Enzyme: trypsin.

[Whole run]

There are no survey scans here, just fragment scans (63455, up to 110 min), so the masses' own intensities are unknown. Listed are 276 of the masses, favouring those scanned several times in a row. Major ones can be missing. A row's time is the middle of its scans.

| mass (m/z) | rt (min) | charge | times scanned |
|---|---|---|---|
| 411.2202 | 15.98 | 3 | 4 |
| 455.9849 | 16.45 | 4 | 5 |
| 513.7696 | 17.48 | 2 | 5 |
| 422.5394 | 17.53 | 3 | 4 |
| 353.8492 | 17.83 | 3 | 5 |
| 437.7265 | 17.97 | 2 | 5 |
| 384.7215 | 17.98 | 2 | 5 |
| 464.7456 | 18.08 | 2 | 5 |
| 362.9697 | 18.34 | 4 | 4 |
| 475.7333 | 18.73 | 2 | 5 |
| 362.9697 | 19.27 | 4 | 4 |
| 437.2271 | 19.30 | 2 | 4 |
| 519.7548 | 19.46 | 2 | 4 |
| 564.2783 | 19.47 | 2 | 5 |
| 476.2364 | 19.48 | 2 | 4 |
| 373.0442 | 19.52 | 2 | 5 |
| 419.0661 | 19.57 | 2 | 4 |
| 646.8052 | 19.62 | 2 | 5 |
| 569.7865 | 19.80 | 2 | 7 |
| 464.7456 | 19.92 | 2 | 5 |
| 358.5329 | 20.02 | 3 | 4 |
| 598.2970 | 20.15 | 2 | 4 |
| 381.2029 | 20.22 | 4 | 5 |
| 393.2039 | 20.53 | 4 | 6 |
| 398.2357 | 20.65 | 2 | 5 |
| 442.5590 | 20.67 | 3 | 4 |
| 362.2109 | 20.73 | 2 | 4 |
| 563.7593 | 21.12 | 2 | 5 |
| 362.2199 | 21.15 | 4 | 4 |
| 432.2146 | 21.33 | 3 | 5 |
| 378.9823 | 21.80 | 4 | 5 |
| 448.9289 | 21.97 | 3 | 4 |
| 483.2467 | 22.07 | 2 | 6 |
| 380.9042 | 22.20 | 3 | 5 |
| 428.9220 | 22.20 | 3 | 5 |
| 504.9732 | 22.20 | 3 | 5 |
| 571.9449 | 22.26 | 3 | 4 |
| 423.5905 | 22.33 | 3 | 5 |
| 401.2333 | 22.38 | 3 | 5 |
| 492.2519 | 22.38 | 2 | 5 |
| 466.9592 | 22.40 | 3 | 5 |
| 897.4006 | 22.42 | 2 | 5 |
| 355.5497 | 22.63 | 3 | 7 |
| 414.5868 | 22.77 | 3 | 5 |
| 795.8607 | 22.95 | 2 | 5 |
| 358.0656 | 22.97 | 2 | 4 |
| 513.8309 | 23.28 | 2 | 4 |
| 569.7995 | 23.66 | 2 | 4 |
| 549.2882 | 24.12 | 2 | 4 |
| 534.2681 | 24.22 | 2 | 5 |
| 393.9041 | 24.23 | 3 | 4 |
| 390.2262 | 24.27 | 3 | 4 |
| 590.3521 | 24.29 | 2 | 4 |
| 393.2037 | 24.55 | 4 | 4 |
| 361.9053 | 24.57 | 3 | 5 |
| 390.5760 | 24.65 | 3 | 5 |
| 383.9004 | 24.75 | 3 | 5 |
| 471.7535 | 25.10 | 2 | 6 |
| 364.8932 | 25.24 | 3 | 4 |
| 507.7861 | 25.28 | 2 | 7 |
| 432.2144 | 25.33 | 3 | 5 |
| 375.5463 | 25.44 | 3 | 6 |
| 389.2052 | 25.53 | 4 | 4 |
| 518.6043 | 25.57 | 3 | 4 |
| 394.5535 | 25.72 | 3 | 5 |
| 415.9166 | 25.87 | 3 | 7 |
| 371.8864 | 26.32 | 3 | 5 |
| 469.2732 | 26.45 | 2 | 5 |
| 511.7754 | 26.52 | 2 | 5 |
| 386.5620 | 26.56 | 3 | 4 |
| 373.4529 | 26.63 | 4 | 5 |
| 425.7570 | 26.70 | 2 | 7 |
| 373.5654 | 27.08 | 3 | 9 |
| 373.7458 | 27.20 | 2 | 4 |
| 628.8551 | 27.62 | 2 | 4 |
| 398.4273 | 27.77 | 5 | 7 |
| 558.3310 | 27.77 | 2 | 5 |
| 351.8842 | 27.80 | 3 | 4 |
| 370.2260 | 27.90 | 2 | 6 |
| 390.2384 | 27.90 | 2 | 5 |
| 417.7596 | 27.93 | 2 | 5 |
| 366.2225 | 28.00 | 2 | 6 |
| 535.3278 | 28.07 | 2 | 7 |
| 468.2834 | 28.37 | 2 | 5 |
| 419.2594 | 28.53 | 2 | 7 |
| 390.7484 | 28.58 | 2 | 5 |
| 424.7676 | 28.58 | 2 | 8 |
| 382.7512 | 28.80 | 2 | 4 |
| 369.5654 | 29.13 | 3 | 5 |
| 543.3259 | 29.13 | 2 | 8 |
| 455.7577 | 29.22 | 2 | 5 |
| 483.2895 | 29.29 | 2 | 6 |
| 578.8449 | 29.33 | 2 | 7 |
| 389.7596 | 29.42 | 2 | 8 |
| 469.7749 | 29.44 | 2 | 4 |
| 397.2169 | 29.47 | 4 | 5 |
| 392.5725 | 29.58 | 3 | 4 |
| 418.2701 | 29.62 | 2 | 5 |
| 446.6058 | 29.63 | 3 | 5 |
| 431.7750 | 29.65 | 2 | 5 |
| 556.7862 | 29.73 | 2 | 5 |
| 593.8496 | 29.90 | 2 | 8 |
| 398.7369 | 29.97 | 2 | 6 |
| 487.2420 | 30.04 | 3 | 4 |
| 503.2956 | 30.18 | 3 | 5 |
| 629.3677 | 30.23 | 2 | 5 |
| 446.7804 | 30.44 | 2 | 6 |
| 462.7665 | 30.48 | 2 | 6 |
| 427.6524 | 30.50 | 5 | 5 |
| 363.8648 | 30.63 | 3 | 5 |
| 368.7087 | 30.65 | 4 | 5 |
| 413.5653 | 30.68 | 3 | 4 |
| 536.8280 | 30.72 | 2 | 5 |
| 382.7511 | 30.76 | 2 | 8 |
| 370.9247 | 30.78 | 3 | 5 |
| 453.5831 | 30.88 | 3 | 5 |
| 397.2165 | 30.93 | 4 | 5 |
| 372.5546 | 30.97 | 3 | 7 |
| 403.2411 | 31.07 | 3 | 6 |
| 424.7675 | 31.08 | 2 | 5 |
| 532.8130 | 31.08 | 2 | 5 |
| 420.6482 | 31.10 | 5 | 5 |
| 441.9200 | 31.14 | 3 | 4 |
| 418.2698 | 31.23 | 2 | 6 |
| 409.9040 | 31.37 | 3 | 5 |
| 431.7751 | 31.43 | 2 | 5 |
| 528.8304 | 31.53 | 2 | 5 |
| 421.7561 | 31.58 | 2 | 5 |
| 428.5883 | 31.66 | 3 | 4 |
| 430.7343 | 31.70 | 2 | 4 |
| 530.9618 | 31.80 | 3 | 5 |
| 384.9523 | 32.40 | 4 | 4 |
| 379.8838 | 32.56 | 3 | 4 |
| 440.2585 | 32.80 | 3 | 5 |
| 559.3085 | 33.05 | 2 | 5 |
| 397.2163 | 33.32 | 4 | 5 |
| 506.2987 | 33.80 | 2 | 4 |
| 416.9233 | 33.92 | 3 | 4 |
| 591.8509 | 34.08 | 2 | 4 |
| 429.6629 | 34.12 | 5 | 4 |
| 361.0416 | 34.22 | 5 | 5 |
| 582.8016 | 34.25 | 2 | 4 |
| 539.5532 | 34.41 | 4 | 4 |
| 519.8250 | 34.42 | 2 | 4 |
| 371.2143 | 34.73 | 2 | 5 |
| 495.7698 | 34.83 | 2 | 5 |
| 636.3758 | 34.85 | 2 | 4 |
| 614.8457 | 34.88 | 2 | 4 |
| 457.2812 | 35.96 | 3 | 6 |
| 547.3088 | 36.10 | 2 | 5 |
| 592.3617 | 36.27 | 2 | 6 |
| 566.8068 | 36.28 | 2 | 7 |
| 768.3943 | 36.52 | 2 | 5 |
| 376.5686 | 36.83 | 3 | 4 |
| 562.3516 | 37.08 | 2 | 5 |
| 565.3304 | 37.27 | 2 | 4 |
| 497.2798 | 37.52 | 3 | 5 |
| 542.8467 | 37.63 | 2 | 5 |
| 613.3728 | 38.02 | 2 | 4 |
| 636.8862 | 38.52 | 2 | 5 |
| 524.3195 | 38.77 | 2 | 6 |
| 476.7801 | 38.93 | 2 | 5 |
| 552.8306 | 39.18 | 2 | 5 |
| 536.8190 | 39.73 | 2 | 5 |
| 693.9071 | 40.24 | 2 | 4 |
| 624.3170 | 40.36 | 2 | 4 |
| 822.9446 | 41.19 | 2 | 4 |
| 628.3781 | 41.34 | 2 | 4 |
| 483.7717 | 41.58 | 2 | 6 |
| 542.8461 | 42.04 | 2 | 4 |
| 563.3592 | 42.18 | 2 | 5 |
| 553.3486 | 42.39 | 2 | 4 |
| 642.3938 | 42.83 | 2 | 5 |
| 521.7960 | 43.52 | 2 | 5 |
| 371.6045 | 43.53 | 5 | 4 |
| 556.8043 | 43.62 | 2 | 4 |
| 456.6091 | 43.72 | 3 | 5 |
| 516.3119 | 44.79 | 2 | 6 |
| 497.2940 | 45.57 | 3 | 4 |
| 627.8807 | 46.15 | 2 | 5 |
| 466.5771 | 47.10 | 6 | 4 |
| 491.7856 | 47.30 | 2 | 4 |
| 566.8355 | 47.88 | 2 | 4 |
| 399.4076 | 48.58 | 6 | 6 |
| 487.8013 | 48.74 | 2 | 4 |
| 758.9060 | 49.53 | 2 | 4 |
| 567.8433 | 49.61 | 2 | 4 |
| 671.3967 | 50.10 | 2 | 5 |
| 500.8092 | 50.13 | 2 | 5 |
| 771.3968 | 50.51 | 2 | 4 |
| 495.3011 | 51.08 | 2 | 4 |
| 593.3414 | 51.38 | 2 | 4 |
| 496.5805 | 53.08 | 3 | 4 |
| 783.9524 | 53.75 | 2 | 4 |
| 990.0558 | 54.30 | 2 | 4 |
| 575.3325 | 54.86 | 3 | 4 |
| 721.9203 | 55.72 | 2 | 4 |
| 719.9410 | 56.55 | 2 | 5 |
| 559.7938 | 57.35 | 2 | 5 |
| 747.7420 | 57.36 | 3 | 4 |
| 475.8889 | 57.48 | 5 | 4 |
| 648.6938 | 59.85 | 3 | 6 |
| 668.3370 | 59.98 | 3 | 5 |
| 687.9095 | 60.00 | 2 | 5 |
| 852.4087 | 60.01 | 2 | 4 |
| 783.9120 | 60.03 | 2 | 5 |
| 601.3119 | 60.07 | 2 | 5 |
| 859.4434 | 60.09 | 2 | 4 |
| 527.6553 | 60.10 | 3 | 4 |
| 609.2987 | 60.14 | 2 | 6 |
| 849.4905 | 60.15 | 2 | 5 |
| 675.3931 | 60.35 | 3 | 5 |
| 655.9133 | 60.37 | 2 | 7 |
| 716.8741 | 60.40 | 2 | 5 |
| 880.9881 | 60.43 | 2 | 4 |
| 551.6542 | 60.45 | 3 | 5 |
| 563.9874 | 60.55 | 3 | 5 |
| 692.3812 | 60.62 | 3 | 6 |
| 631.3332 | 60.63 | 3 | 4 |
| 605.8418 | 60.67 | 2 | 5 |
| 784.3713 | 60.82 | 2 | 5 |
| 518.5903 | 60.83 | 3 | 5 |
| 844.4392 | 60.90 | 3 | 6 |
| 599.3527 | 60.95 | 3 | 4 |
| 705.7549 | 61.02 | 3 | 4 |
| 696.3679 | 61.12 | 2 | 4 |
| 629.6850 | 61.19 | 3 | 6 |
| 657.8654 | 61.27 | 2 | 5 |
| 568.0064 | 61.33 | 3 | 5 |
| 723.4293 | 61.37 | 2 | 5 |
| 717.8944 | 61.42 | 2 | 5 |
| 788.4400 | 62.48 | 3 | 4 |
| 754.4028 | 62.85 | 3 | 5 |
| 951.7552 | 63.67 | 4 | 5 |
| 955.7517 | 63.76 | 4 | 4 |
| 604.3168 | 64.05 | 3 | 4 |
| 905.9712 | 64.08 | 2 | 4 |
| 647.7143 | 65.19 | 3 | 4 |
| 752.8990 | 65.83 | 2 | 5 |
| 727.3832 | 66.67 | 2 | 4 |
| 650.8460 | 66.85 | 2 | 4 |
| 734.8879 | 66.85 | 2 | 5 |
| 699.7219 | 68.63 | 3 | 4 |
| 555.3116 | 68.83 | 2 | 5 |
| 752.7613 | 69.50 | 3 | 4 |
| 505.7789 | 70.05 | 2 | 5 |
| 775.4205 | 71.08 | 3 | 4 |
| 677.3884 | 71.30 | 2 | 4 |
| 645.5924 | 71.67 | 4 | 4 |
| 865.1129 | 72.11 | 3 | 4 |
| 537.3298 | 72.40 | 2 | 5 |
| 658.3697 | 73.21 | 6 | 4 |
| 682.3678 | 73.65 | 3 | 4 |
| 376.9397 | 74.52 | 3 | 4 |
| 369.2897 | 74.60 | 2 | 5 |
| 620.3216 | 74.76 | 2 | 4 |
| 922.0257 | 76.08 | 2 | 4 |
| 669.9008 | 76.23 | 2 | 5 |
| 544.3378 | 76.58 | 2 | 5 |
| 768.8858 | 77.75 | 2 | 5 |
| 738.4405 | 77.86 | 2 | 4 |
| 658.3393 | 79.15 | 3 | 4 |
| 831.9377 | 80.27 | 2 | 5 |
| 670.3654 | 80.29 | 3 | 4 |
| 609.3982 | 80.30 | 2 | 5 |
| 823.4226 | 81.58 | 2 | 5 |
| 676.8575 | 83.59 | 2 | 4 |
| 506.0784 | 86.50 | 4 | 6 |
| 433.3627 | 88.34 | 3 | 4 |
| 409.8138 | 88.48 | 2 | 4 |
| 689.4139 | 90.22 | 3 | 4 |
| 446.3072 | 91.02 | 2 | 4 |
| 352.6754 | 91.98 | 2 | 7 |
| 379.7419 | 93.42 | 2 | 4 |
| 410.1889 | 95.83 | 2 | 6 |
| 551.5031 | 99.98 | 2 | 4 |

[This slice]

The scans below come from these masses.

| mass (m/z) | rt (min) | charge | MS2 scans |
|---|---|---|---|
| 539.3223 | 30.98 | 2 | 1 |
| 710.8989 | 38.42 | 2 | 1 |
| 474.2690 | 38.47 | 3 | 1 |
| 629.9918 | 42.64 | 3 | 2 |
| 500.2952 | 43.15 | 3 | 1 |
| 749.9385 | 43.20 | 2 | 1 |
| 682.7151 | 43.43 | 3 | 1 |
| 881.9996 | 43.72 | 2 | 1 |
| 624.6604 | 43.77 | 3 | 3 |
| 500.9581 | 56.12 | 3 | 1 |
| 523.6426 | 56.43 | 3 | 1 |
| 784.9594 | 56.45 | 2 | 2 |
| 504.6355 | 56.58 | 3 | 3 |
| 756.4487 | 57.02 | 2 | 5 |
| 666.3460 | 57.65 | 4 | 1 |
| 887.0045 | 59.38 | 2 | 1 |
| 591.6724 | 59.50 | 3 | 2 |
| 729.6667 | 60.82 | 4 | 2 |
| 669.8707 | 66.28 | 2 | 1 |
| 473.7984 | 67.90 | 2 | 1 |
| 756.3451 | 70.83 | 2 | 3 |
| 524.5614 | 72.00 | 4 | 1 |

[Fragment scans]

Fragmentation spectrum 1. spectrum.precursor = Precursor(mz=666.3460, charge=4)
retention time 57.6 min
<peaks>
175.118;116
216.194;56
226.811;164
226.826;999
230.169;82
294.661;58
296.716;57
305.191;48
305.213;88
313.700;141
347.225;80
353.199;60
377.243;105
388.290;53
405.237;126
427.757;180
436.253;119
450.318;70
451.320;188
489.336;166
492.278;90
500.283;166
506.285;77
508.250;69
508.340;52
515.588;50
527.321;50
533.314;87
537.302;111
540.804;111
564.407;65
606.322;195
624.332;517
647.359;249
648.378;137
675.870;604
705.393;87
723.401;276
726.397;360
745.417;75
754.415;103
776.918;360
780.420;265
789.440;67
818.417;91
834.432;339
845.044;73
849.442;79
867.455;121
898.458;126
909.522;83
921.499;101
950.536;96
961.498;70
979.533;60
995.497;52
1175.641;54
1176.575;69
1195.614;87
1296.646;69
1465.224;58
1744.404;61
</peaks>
Best match: (tmtpro)-MTSVGSQDTTGPMTRDELK(tmtpro)
Probability correct: 99%
Fragment matches: {"451.32": "y1", "564.41": "y2", "347.23": "y3++", "533.31": "y6++", "647.36": "y8++", "675.87": "y9++", "726.40": "y10++", "776.92": "y11++", "834.43": "y12++", "898.46": "y13++", "436.25": "b1", "537.30": "b2", "624.33": "b3", "723.40": "b4", "780.42": "b5", "867.46": "b6", "606.32": "b3-H2O", "705.39": "b4-H2O", "849.44": "b6-H2O", "305.21": "tag ion"}

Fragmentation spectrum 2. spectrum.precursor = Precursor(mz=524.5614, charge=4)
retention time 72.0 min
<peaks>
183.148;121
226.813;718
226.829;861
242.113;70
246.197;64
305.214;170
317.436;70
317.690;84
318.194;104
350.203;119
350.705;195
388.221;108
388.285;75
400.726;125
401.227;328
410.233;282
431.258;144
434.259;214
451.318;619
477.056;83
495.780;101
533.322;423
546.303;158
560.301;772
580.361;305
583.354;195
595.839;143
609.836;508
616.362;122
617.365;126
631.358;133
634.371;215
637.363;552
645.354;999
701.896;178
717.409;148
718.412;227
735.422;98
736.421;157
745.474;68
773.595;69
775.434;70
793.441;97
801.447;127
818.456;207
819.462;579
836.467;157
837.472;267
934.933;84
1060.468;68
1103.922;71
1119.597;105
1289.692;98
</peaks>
Best match: (tmtpro)-RALTDEEVALLEK(tmtpro)
Probability correct: 99%
Fragment matches: {"451.32": "y1", "580.36": "y2", "431.26": "b5++", "495.78": "b6++", "1119.60": "b7", "560.30": "b7++", "609.84": "b8++", "1289.69": "b9", "645.35": "b9++", "701.90": "b10++", "305.21": "tag ion"}

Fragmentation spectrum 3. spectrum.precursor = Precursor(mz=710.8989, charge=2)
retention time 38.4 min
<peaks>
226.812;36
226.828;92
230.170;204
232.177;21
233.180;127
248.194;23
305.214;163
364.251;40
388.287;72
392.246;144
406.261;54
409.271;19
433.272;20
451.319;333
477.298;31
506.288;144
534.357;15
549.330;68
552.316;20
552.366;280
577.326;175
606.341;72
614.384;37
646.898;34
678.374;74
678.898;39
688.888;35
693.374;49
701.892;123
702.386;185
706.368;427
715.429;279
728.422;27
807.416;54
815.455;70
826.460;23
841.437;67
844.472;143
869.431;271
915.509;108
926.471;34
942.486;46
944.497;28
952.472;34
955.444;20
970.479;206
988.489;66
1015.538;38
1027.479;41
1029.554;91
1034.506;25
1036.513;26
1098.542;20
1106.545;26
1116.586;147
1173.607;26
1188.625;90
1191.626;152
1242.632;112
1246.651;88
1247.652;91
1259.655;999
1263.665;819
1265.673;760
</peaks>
Best match: (tmtpro)-SNAEYTK(tmtpro)
Probability correct: 98%
Fragment matches: {"451.32": "y1", "552.37": "y2", "715.43": "y3", "844.47": "y4", "915.51": "y5", "1029.55": "y6", "392.25": "b1", "506.29": "b2", "577.33": "b3", "706.37": "b4", "869.43": "b5", "970.48": "b6", "534.36": "y2-H2O", "826.46": "y4-H2O", "952.47": "b6-H2O", "364.25": "a1", "549.33": "a3", "678.37": "a4", "841.44": "a5", "942.49": "a6", "701.89": "precursor-H2O++", "702.39": "precursor-NH3++", "305.21": "tag ion"}

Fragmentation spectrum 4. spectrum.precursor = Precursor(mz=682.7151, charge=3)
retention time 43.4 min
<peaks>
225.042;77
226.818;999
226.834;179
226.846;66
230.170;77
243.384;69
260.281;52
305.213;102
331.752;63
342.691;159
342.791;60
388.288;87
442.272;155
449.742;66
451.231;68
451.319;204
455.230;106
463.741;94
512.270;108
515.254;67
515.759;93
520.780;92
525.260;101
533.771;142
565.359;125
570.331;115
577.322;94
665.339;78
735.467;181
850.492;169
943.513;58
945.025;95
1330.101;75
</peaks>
Best match: (tmtpro)-HQNQN(deam)RIDGLNK(tmtpro)
Probability correct: 65%
Competing matches: (tmtpro)-HQNQ(deam)NRIDGLNK(tmtpro) 15%; (tmtpro)-HQN(deam)QNRIDGLNK(tmtpro) 5%
Fragment matches, taking the likeliest candidate: {"451.32": "y1", "565.36": "y2", "735.47": "y4", "850.49": "y5", "442.27": "b1", "570.33": "b2", "342.69": "b3++", "455.23": "b5-H2O++", "533.77": "b6-NH3++", "305.21": "tag ion"}

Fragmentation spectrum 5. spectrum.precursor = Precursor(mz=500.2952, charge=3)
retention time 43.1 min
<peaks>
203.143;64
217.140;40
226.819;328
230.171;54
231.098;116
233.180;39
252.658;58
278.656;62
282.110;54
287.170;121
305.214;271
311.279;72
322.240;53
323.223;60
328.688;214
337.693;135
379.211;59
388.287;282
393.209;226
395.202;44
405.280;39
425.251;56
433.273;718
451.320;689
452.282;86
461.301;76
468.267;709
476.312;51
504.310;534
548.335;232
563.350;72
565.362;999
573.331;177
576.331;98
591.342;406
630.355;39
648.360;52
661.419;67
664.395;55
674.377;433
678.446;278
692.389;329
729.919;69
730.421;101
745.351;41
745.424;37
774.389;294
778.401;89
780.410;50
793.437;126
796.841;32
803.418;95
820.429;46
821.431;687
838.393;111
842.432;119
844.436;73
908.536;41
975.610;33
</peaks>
Best match: (tmtpro)-QASTELNK(tmtpro)
Probability correct: 99%
Fragment matches: {"451.32": "y1", "565.36": "y2", "678.45": "y3", "908.54": "y5", "433.27": "b1", "504.31": "b2", "591.34": "b3", "692.39": "b4", "821.43": "b5", "548.34": "y2-NH3", "661.42": "y3-NH3", "573.33": "b3-H2O", "674.38": "b4-H2O", "803.42": "b5-H2O", "405.28": "a1", "476.31": "a2", "563.35": "a3", "664.40": "a4", "793.44": "a5", "231.10": "int(TE)", "305.21": "tag ion"}

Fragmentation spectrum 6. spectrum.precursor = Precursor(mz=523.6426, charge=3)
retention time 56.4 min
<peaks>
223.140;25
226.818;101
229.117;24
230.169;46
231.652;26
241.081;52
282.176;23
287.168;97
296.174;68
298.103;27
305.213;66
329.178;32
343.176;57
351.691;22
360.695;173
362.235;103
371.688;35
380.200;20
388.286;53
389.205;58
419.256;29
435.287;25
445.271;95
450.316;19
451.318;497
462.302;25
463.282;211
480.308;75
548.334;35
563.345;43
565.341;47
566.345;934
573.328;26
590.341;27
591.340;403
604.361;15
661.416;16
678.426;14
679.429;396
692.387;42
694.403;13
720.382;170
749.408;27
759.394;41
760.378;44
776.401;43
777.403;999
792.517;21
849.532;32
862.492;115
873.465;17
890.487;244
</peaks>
Best match: (tmtpro)-GTQEGLLDK(tmtpro)
Probability correct: 99%
Fragment matches: {"451.32": "y1", "566.35": "y2", "679.43": "y3", "792.52": "y4", "849.53": "y5", "362.24": "b1", "463.28": "b2", "591.34": "b3", "720.38": "b4", "777.40": "b5", "890.49": "b6", "548.33": "y2-H2O", "661.42": "y3-H2O", "445.27": "b2-H2O", "573.33": "b3-H2O", "759.39": "b5-H2O", "760.38": "b5-NH3", "873.47": "b6-NH3", "435.29": "a2", "563.35": "a3", "692.39": "a4", "749.41": "a5", "862.49": "a6", "229.12": "int(LD)", "305.21": "tag ion"}

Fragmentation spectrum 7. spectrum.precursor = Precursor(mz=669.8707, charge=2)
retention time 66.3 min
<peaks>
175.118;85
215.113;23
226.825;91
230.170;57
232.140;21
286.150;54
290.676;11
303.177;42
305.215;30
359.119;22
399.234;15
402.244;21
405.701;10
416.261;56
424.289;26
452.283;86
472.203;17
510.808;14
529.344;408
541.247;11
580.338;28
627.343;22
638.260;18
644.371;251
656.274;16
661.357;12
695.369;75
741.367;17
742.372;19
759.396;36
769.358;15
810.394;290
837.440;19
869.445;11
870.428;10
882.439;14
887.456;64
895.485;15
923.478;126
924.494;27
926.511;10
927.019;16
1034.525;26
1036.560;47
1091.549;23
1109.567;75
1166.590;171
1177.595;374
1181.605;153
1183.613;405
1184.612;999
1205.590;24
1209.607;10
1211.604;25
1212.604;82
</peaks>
Best match: (tmtpro)-FQDDILAGR
Probability correct: 99%
Fragment matches: {"175.12": "y1", "232.14": "y2", "303.18": "y3", "416.26": "y4", "529.34": "y5", "644.37": "y6", "759.40": "y7", "887.46": "y8", "452.28": "b1", "580.34": "b2", "695.37": "b3", "810.39": "b4", "923.48": "b5", "1036.56": "b6", "215.11": "y2-NH3", "286.15": "y3-NH3", "399.23": "y4-NH3", "627.34": "y6-NH3", "742.37": "y7-NH3", "869.45": "y8-H2O", "870.43": "y8-NH3", "424.29": "a1", "895.49": "a5", "661.36": "precursor-NH3++", "359.12": "int(QDD)", "472.20": "int(QDDI)", "305.22": "tag ion"}

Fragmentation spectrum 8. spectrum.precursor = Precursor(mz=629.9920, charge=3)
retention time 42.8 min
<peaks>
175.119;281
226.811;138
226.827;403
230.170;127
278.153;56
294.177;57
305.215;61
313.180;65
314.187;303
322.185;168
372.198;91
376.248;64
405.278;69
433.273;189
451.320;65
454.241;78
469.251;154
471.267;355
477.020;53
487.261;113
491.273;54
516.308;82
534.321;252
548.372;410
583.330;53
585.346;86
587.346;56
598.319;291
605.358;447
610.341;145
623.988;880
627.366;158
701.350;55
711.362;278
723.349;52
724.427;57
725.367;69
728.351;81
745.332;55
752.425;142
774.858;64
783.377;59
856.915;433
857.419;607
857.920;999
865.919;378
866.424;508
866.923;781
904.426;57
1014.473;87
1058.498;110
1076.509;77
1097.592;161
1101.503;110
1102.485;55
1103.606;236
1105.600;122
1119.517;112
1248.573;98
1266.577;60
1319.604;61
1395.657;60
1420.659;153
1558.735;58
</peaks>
Best match: none found

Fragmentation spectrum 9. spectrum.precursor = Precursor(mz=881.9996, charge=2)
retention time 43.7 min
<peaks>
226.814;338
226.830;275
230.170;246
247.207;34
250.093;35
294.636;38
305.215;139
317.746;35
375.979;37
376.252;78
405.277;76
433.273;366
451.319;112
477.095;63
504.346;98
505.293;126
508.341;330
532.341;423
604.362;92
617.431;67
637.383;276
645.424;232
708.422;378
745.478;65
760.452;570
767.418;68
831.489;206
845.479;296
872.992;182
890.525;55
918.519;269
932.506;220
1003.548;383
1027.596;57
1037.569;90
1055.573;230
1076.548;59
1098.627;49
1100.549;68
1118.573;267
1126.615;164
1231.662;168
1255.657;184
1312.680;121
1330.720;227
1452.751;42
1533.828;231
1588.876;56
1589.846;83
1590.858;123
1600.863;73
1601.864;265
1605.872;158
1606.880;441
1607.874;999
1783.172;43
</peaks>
Best match: (tmtpro)-QVIDASHAEGK(tmtpro)
Probability correct: 99%
Fragment matches: {"451.32": "y1", "508.34": "y2", "637.38": "y3", "708.42": "y4", "845.48": "y5", "932.51": "y6", "1003.55": "y7", "1118.57": "y8", "1231.66": "y9", "1330.72": "y10", "433.27": "b1", "532.34": "b2", "645.42": "b3", "760.45": "b4", "831.49": "b5", "918.52": "b6", "1055.57": "b7", "1126.62": "b8", "1255.66": "b9", "1312.68": "b10", "1037.57": "b7-H2O", "405.28": "a1", "504.35": "a2", "617.43": "a3", "890.53": "a6", "1098.63": "a8", "872.99": "precursor-H2O++", "305.22": "tag ion"}

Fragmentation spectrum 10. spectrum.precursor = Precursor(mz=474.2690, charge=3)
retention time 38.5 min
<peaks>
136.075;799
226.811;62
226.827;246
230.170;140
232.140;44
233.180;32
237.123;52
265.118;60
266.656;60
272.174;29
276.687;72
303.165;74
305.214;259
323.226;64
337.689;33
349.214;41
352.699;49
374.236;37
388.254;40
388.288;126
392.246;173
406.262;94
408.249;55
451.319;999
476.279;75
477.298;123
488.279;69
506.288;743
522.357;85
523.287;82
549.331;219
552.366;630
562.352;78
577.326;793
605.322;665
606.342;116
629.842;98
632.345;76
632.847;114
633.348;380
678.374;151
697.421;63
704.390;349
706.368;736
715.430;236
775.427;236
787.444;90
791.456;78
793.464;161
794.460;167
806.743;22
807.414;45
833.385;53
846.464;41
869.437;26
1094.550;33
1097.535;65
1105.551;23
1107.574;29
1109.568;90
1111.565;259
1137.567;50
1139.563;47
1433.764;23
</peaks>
Same neutral mass as scan 3, in a different charge state and at about the same time. Shared peaks include that scan's b1, b2, b3, b4, b5, y1, y2 and y3.
Best match: (tmtpro)-SNAEYTK(tmtpro)
Probability correct: 99%
Fragment matches: {"451.32": "y1", "552.37": "y2", "276.69": "y2++", "715.43": "y3", "392.25": "b1", "506.29": "b2", "577.33": "b3", "706.37": "b4", "869.44": "b5", "697.42": "y3-H2O", "349.21": "y3-H2O++", "488.28": "b2-H2O", "549.33": "a3", "678.37": "a4", "237.12": "int(YT-CO)", "265.12": "int(YT)", "136.08": "Y immonium", "305.21": "tag ion"}

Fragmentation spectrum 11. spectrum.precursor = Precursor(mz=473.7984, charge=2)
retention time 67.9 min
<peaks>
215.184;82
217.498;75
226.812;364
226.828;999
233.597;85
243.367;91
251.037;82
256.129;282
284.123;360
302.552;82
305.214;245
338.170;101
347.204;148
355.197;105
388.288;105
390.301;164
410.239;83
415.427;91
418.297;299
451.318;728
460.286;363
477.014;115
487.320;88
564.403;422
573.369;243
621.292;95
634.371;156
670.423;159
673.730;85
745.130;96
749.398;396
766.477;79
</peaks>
Best match: no reliable match

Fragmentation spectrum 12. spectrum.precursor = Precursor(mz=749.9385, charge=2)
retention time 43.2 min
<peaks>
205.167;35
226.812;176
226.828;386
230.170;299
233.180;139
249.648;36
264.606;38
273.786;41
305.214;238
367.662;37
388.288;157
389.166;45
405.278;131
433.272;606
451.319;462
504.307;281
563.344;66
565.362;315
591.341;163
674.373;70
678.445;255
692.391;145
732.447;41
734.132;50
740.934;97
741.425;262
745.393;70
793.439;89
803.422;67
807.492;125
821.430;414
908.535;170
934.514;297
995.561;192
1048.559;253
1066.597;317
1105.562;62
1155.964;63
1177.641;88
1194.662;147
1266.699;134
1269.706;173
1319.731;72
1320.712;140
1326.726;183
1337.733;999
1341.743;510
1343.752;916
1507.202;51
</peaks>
The same neutral mass as scan 5, in a different charge state and at about the same time. Shared peaks include that scan's b2, b3, b4, b5, y1, y2, y3 and y5.
Best match: (tmtpro)-QASTELNK(tmtpro)
Probability correct: 99%
Fragment matches: {"451.32": "y1", "565.36": "y2", "678.45": "y3", "807.49": "y4", "908.54": "y5", "995.56": "y6", "1066.60": "y7", "433.27": "b1", "504.31": "b2", "591.34": "b3", "692.39": "b4", "821.43": "b5", "934.51": "b6", "1048.56": "b7", "674.37": "b4-H2O", "803.42": "b5-H2O", "405.28": "a1", "563.34": "a3", "793.44": "a5", "740.93": "precursor-H2O++", "741.43": "precursor-NH3++", "389.17": "int(ASTE)", "305.21": "tag ion"}

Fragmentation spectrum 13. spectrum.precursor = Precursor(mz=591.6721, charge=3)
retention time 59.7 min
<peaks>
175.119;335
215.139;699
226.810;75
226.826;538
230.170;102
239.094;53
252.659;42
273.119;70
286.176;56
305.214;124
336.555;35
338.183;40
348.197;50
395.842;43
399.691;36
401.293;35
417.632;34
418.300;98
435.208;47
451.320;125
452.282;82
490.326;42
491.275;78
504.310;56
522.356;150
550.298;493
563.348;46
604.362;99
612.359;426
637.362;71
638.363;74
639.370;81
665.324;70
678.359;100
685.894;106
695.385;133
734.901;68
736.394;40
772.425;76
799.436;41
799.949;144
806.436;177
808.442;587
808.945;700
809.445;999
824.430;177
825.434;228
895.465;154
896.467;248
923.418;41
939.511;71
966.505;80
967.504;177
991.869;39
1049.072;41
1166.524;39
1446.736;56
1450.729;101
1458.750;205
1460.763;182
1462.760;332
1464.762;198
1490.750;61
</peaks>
Best match: (tmtpro)-IK(tmtpro)EEDFIDR
Probability correct: 99%
Fragment matches: {"175.12": "y1", "550.30": "y4", "665.32": "y5", "923.42": "y7", "678.36": "y8++", "418.30": "b1", "490.33": "b3++", "612.36": "b5++", "685.89": "b6++", "799.95": "b8++", "273.12": "y2-NH3", "305.21": "tag ion"}

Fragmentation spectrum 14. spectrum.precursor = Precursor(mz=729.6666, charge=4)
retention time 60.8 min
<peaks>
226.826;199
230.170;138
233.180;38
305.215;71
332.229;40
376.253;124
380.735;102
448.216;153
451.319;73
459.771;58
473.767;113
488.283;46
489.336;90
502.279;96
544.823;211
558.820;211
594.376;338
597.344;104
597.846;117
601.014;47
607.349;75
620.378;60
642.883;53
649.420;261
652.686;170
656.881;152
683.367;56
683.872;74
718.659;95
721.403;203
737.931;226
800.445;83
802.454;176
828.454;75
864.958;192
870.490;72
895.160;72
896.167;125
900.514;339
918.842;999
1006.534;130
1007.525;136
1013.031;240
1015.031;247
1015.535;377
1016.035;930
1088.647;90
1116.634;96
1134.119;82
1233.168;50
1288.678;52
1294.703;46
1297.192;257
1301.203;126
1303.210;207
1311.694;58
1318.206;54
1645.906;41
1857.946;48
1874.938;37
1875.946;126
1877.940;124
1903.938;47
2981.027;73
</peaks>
Best match: (tmtpro)-AIRDGEGLPVEGTEARPTLPTK(tmtpro)
Probability correct: 99%
Fragment matches: {"451.32": "y1", "649.42": "y3", "594.38": "y8++", "737.93": "y11++", "802.45": "y12++", "900.51": "y14++", "376.25": "b1", "489.34": "b2", "380.74": "b4++", "473.77": "b6++", "502.28": "b7++", "1116.63": "b8", "558.82": "b8++", "607.35": "b9++", "656.88": "b10++", "721.40": "b11++", "800.45": "b13++", "864.96": "b14++", "652.69": "b16+++", "1134.12": "b19++", "1233.17": "b21++", "305.22": "tag ion"}

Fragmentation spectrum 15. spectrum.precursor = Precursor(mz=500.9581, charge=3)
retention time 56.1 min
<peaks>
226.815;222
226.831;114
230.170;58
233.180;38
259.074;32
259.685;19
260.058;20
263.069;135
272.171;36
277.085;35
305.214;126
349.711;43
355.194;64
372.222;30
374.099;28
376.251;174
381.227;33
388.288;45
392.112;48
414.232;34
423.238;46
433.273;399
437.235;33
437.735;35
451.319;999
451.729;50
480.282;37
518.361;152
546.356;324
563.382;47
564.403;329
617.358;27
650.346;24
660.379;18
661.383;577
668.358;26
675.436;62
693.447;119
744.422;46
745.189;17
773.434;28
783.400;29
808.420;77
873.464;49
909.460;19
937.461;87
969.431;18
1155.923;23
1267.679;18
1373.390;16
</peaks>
Best match: (tmtpro)-AGIDM(ox)ELK(tmtpro)
Probability correct: 99%
Fragment matches: {"451.32": "y1", "564.40": "y2", "693.45": "y3", "376.25": "b1", "433.27": "b2", "546.36": "b3", "661.38": "b4", "808.42": "b5", "937.46": "b6", "675.44": "y3-H2O", "744.42": "b5-CH4SO", "873.46": "b6-CH4SO", "518.36": "a3", "909.46": "a6", "259.07": "int(M(ox)E-H2O)", "263.07": "int(DM(ox))", "277.09": "int(M(ox)E)", "374.10": "int(DM(ox)E-H2O)", "392.11": "int(DM(ox)E)", "305.21": "tag ion"}

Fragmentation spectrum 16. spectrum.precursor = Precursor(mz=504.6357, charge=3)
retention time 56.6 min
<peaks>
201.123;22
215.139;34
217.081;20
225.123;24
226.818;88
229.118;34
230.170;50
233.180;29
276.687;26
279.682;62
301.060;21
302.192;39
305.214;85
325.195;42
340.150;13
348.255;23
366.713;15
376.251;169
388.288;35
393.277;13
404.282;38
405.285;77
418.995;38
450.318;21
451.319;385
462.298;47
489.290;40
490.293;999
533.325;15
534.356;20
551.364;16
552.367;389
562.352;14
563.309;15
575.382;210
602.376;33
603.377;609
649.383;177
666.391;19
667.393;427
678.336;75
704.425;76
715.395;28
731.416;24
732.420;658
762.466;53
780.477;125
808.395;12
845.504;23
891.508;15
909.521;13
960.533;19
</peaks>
Best match: (tmtpro)-ANIEIDTK(tmtpro)
Probability correct: 99%
Fragment matches: {"451.32": "y1", "552.37": "y2", "276.69": "y2++", "667.39": "y3", "780.48": "y4", "909.52": "y5", "376.25": "b1", "490.29": "b2", "603.38": "b3", "732.42": "b4", "845.50": "b5", "960.53": "b6", "534.36": "y2-H2O", "649.38": "y3-H2O", "325.20": "y3-H2O++", "762.47": "y4-H2O", "891.51": "y5-H2O", "715.40": "b4-NH3", "348.26": "a1", "462.30": "a2", "575.38": "a3", "704.43": "a4", "201.12": "int(ID-CO)", "217.08": "int(DT)", "229.12": "int(ID)", "305.21": "tag ion"}

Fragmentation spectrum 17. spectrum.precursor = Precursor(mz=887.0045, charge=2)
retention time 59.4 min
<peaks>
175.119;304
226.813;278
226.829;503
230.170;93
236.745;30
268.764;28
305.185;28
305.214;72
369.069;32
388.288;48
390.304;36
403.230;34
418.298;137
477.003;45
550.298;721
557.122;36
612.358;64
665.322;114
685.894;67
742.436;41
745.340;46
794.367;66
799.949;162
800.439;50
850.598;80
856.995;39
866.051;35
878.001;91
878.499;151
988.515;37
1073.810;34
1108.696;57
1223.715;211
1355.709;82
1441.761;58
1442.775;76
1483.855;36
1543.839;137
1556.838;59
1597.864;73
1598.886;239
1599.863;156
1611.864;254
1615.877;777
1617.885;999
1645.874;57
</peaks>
Same neutral mass as scan 13, at another charge and at about the same time. Recurring here: scan 13's b1, b5++, b6++, b8++, y1, y4 and y5.
Best match: (tmtpro)-IK(tmtpro)EEDFIDR
Probability correct: 99%
Fragment matches: {"175.12": "y1", "403.23": "y3", "550.30": "y4", "665.32": "y5", "794.37": "y6", "1355.71": "y8", "418.30": "b1", "850.60": "b2", "1223.72": "b5", "612.36": "b5++", "685.89": "b6++", "1483.86": "b7", "742.44": "b7++", "1598.89": "b8", "799.95": "b8++", "390.30": "a1", "878.00": "precursor-H2O++", "878.50": "precursor-NH3++", "305.21": "tag ion"}

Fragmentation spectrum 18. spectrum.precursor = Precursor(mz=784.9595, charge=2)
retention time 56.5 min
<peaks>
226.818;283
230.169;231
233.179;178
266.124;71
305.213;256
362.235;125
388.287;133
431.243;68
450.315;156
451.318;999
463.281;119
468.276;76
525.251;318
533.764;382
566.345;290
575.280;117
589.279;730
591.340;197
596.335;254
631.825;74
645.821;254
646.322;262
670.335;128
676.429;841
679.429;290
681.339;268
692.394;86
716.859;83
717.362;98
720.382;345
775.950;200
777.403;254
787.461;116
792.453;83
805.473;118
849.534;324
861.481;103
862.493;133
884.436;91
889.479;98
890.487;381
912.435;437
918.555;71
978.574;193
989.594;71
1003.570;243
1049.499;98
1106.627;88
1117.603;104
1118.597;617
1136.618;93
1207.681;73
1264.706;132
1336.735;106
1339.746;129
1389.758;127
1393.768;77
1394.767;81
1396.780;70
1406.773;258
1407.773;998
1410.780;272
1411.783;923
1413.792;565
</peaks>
The same neutral mass as scan 6, in a different charge state and at about the same time. Recurring here: scan 6's b3, b4, b5, b6, y1, y2, y3 and y5.
Best match: (tmtpro)-GTQEGLLDK(tmtpro)
Probability correct: 99%
Fragment matches: {"451.32": "y1", "566.35": "y2", "679.43": "y3", "849.53": "y5", "978.57": "y6", "1106.63": "y7", "1207.68": "y8", "362.24": "b1", "463.28": "b2", "591.34": "b3", "720.38": "b4", "777.40": "b5", "890.49": "b6", "1003.57": "b7", "1118.60": "b8", "862.49": "a6", "775.95": "precursor-H2O++", "305.21": "tag ion"}
Probably co-isolated: (tmtpro)-YSDNQHQLAALEPQK(tmtpro), charge 3, m/z 784.09; its peaks: b3 670.34, y3 676.43, y4 805.47, b5 912.44, y5 918.56, y6 989.59, b6 1049.50

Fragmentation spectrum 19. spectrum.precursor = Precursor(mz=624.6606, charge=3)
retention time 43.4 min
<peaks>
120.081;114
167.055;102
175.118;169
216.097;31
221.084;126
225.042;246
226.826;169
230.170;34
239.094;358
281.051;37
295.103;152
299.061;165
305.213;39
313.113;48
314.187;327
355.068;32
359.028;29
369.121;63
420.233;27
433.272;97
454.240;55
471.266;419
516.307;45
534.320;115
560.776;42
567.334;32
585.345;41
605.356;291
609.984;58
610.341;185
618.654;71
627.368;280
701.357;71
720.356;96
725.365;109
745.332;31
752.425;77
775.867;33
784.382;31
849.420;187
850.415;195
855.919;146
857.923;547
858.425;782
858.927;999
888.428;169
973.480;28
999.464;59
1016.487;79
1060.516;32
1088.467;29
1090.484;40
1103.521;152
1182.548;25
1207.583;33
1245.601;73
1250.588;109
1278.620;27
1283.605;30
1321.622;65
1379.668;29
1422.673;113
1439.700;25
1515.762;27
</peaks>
Best match: (tmtpro)-QTAFSQYDRPQAR
Probability correct: 99%
Fragment matches: {"175.12": "y1", "471.27": "y4", "627.37": "y5", "314.19": "y5++", "560.78": "y9++", "1439.70": "y12", "720.36": "y12++", "433.27": "b1", "534.32": "b2", "605.36": "b3", "752.43": "b4", "1245.60": "b8", "701.36": "b9++", "454.24": "y4-NH3", "610.34": "y5-NH3", "725.37": "y6-NH3", "888.43": "y7-NH3", "1016.49": "y8-NH3", "1103.52": "y9-NH3", "1250.59": "y10-NH3", "1321.62": "y11-NH3", "1422.67": "y12-NH3", "516.31": "b2-H2O", "618.65": "precursor-H2O+++", "216.10": "int(SQ)", "120.08": "F immonium", "305.21": "tag ion"}

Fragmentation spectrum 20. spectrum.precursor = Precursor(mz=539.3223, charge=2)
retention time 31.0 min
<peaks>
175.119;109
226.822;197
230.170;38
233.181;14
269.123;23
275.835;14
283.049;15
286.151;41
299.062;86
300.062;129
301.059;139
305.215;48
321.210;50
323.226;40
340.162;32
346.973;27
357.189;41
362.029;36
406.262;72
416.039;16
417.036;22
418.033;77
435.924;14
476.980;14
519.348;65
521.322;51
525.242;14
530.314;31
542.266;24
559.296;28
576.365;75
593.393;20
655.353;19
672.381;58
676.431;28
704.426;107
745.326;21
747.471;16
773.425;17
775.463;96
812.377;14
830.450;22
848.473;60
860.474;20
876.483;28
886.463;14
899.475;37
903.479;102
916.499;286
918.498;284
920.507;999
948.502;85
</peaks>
Best match: (tmtpro)-TLGQAQR
Probability correct: 90%
Fragment matches: {"175.12": "y1", "559.30": "y5", "672.38": "y6", "406.26": "b1", "519.35": "b2", "576.37": "b3", "704.43": "b4", "775.46": "b5", "286.15": "y2-NH3", "357.19": "y3-NH3", "542.27": "y5-NH3", "655.35": "y6-NH3", "676.43": "a4", "747.47": "a5", "530.31": "precursor-H2O++", "305.22": "tag ion"}

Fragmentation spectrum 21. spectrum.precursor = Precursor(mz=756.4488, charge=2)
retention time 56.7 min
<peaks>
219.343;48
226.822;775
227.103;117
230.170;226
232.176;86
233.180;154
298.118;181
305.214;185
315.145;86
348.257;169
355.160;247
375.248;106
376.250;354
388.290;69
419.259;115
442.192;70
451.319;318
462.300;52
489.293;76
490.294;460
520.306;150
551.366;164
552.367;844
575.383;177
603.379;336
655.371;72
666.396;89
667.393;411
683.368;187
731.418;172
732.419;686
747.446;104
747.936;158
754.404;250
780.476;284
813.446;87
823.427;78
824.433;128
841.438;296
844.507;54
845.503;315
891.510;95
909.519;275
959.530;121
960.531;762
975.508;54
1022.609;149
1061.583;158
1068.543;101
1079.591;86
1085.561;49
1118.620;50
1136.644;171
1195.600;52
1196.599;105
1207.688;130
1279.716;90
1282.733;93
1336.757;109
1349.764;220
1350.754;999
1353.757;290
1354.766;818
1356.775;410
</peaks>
The same neutral mass as scan 16, at another charge and at about the same time. Recurring here: that scan's b4, b5, b6, y1, y2, y3, y4 and y5.
Best match: (tmtpro)-ANIEIDTK(tmtpro)
Probability correct: 99%
Fragment matches: {"451.32": "y1", "552.37": "y2", "667.39": "y3", "780.48": "y4", "909.52": "y5", "1022.61": "y6", "1136.64": "y7", "376.25": "b1", "490.29": "b2", "603.38": "b3", "732.42": "b4", "845.50": "b5", "960.53": "b6", "1061.58": "b7", "891.51": "y5-H2O", "348.26": "a1", "462.30": "a2", "575.38": "a3", "747.45": "precursor-H2O++", "747.94": "precursor-NH3++", "305.21": "tag ion"}

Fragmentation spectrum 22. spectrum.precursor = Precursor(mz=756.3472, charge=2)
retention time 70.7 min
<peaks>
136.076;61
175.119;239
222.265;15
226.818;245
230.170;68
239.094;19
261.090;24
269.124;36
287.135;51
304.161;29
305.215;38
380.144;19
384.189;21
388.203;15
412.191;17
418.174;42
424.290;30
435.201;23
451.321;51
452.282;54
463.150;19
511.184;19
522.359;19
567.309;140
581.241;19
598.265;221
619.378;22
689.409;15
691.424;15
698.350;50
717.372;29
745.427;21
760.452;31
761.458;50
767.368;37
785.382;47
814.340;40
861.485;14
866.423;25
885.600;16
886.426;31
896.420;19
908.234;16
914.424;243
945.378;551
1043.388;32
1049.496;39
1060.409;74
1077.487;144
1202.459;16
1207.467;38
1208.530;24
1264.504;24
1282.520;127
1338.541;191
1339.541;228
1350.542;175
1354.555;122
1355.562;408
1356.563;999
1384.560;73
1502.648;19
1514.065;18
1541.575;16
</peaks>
Best match: (tmtpro)-FDMSEYMER
Probability correct: 99%
Fragment matches: {"175.12": "y1", "304.16": "y2", "435.20": "y3", "598.27": "y4", "814.34": "y6", "945.38": "y7", "1060.41": "y8", "452.28": "b1", "567.31": "b2", "698.35": "b3", "785.38": "b4", "914.42": "b5", "1077.49": "b6", "1208.53": "b7", "287.14": "y2-NH3", "418.17": "y3-NH3", "581.24": "y4-NH3", "1043.39": "y8-NH3", "767.37": "b4-H2O", "896.42": "b5-H2O", "424.29": "a1", "886.43": "a5", "1049.50": "a6", "380.14": "int(SEY)", "463.15": "int(DMSE)", "511.18": "int(MSEY)", "136.08": "Y immonium", "305.22": "tag ion"}

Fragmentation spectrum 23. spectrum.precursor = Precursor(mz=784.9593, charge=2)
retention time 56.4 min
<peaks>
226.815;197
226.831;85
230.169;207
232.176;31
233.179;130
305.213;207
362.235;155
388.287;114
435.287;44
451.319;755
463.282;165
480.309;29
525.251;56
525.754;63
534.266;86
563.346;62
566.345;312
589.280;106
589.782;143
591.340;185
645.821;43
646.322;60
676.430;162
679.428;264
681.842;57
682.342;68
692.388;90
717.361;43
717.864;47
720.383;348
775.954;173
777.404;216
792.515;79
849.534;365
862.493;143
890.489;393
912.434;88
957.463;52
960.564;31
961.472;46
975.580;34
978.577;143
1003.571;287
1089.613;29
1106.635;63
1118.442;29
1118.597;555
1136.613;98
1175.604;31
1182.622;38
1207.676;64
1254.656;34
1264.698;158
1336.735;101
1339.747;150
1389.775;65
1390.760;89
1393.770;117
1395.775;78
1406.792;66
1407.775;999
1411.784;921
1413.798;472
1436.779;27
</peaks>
Same precursor as scan 18 and at about the same time. The peaks in common include that scan's b8, y1, y2, y3, y5, y6, y7 and y8.
Best match: (tmtpro)-GTQEGLLDK(tmtpro)
Probability correct: 99%
Fragment matches: {"451.32": "y1", "566.35": "y2", "679.43": "y3", "792.52": "y4", "849.53": "y5", "978.58": "y6", "1106.64": "y7", "1207.68": "y8", "362.24": "b1", "463.28": "b2", "591.34": "b3", "720.38": "b4", "777.40": "b5", "890.49": "b6", "1003.57": "b7", "1118.60": "b8", "960.56": "y6-H2O", "1089.61": "y7-NH3", "435.29": "a2", "563.35": "a3", "692.39": "a4", "862.49": "a6", "975.58": "a7", "775.95": "precursor-H2O++", "305.21": "tag ion"}

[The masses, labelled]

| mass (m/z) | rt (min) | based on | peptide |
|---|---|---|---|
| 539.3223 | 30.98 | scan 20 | (tmtpro)-TLGQAQR |
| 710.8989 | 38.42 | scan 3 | (tmtpro)-SNAEYTK(tmtpro) |
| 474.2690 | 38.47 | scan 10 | (tmtpro)-SNAEYTK(tmtpro) |
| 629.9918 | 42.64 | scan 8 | unknown |
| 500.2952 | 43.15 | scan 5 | (tmtpro)-QASTELNK(tmtpro) |
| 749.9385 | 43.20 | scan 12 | (tmtpro)-QASTELNK(tmtpro) |
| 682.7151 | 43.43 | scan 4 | (tmtpro)-HQNQN(deam)RIDGLNK(tmtpro) (uncertain) |
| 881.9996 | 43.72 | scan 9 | (tmtpro)-QVIDASHAEGK(tmtpro) |
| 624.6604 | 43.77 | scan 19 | (tmtpro)-QTAFSQYDRPQAR |
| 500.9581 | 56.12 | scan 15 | (tmtpro)-AGIDM(ox)ELK(tmtpro) |
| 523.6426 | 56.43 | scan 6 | (tmtpro)-GTQEGLLDK(tmtpro) |
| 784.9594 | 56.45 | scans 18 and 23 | (tmtpro)-GTQEGLLDK(tmtpro) |
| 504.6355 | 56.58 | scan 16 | (tmtpro)-ANIEIDTK(tmtpro) |
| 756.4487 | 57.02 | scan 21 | (tmtpro)-ANIEIDTK(tmtpro) |
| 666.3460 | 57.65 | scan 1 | (tmtpro)-MTSVGSQDTTGPMTRDELK(tmtpro) |
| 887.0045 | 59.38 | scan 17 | (tmtpro)-IK(tmtpro)EEDFIDR |
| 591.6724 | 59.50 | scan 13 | (tmtpro)-IK(tmtpro)EEDFIDR |
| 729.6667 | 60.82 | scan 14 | (tmtpro)-AIRDGEGLPVEGTEARPTLPTK(tmtpro) |
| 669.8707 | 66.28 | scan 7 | (tmtpro)-FQDDILAGR |
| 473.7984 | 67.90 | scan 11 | unknown |
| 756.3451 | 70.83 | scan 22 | (tmtpro)-FDMSEYMER |
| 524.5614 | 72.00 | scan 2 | (tmtpro)-RALTDEEVALLEK(tmtpro) |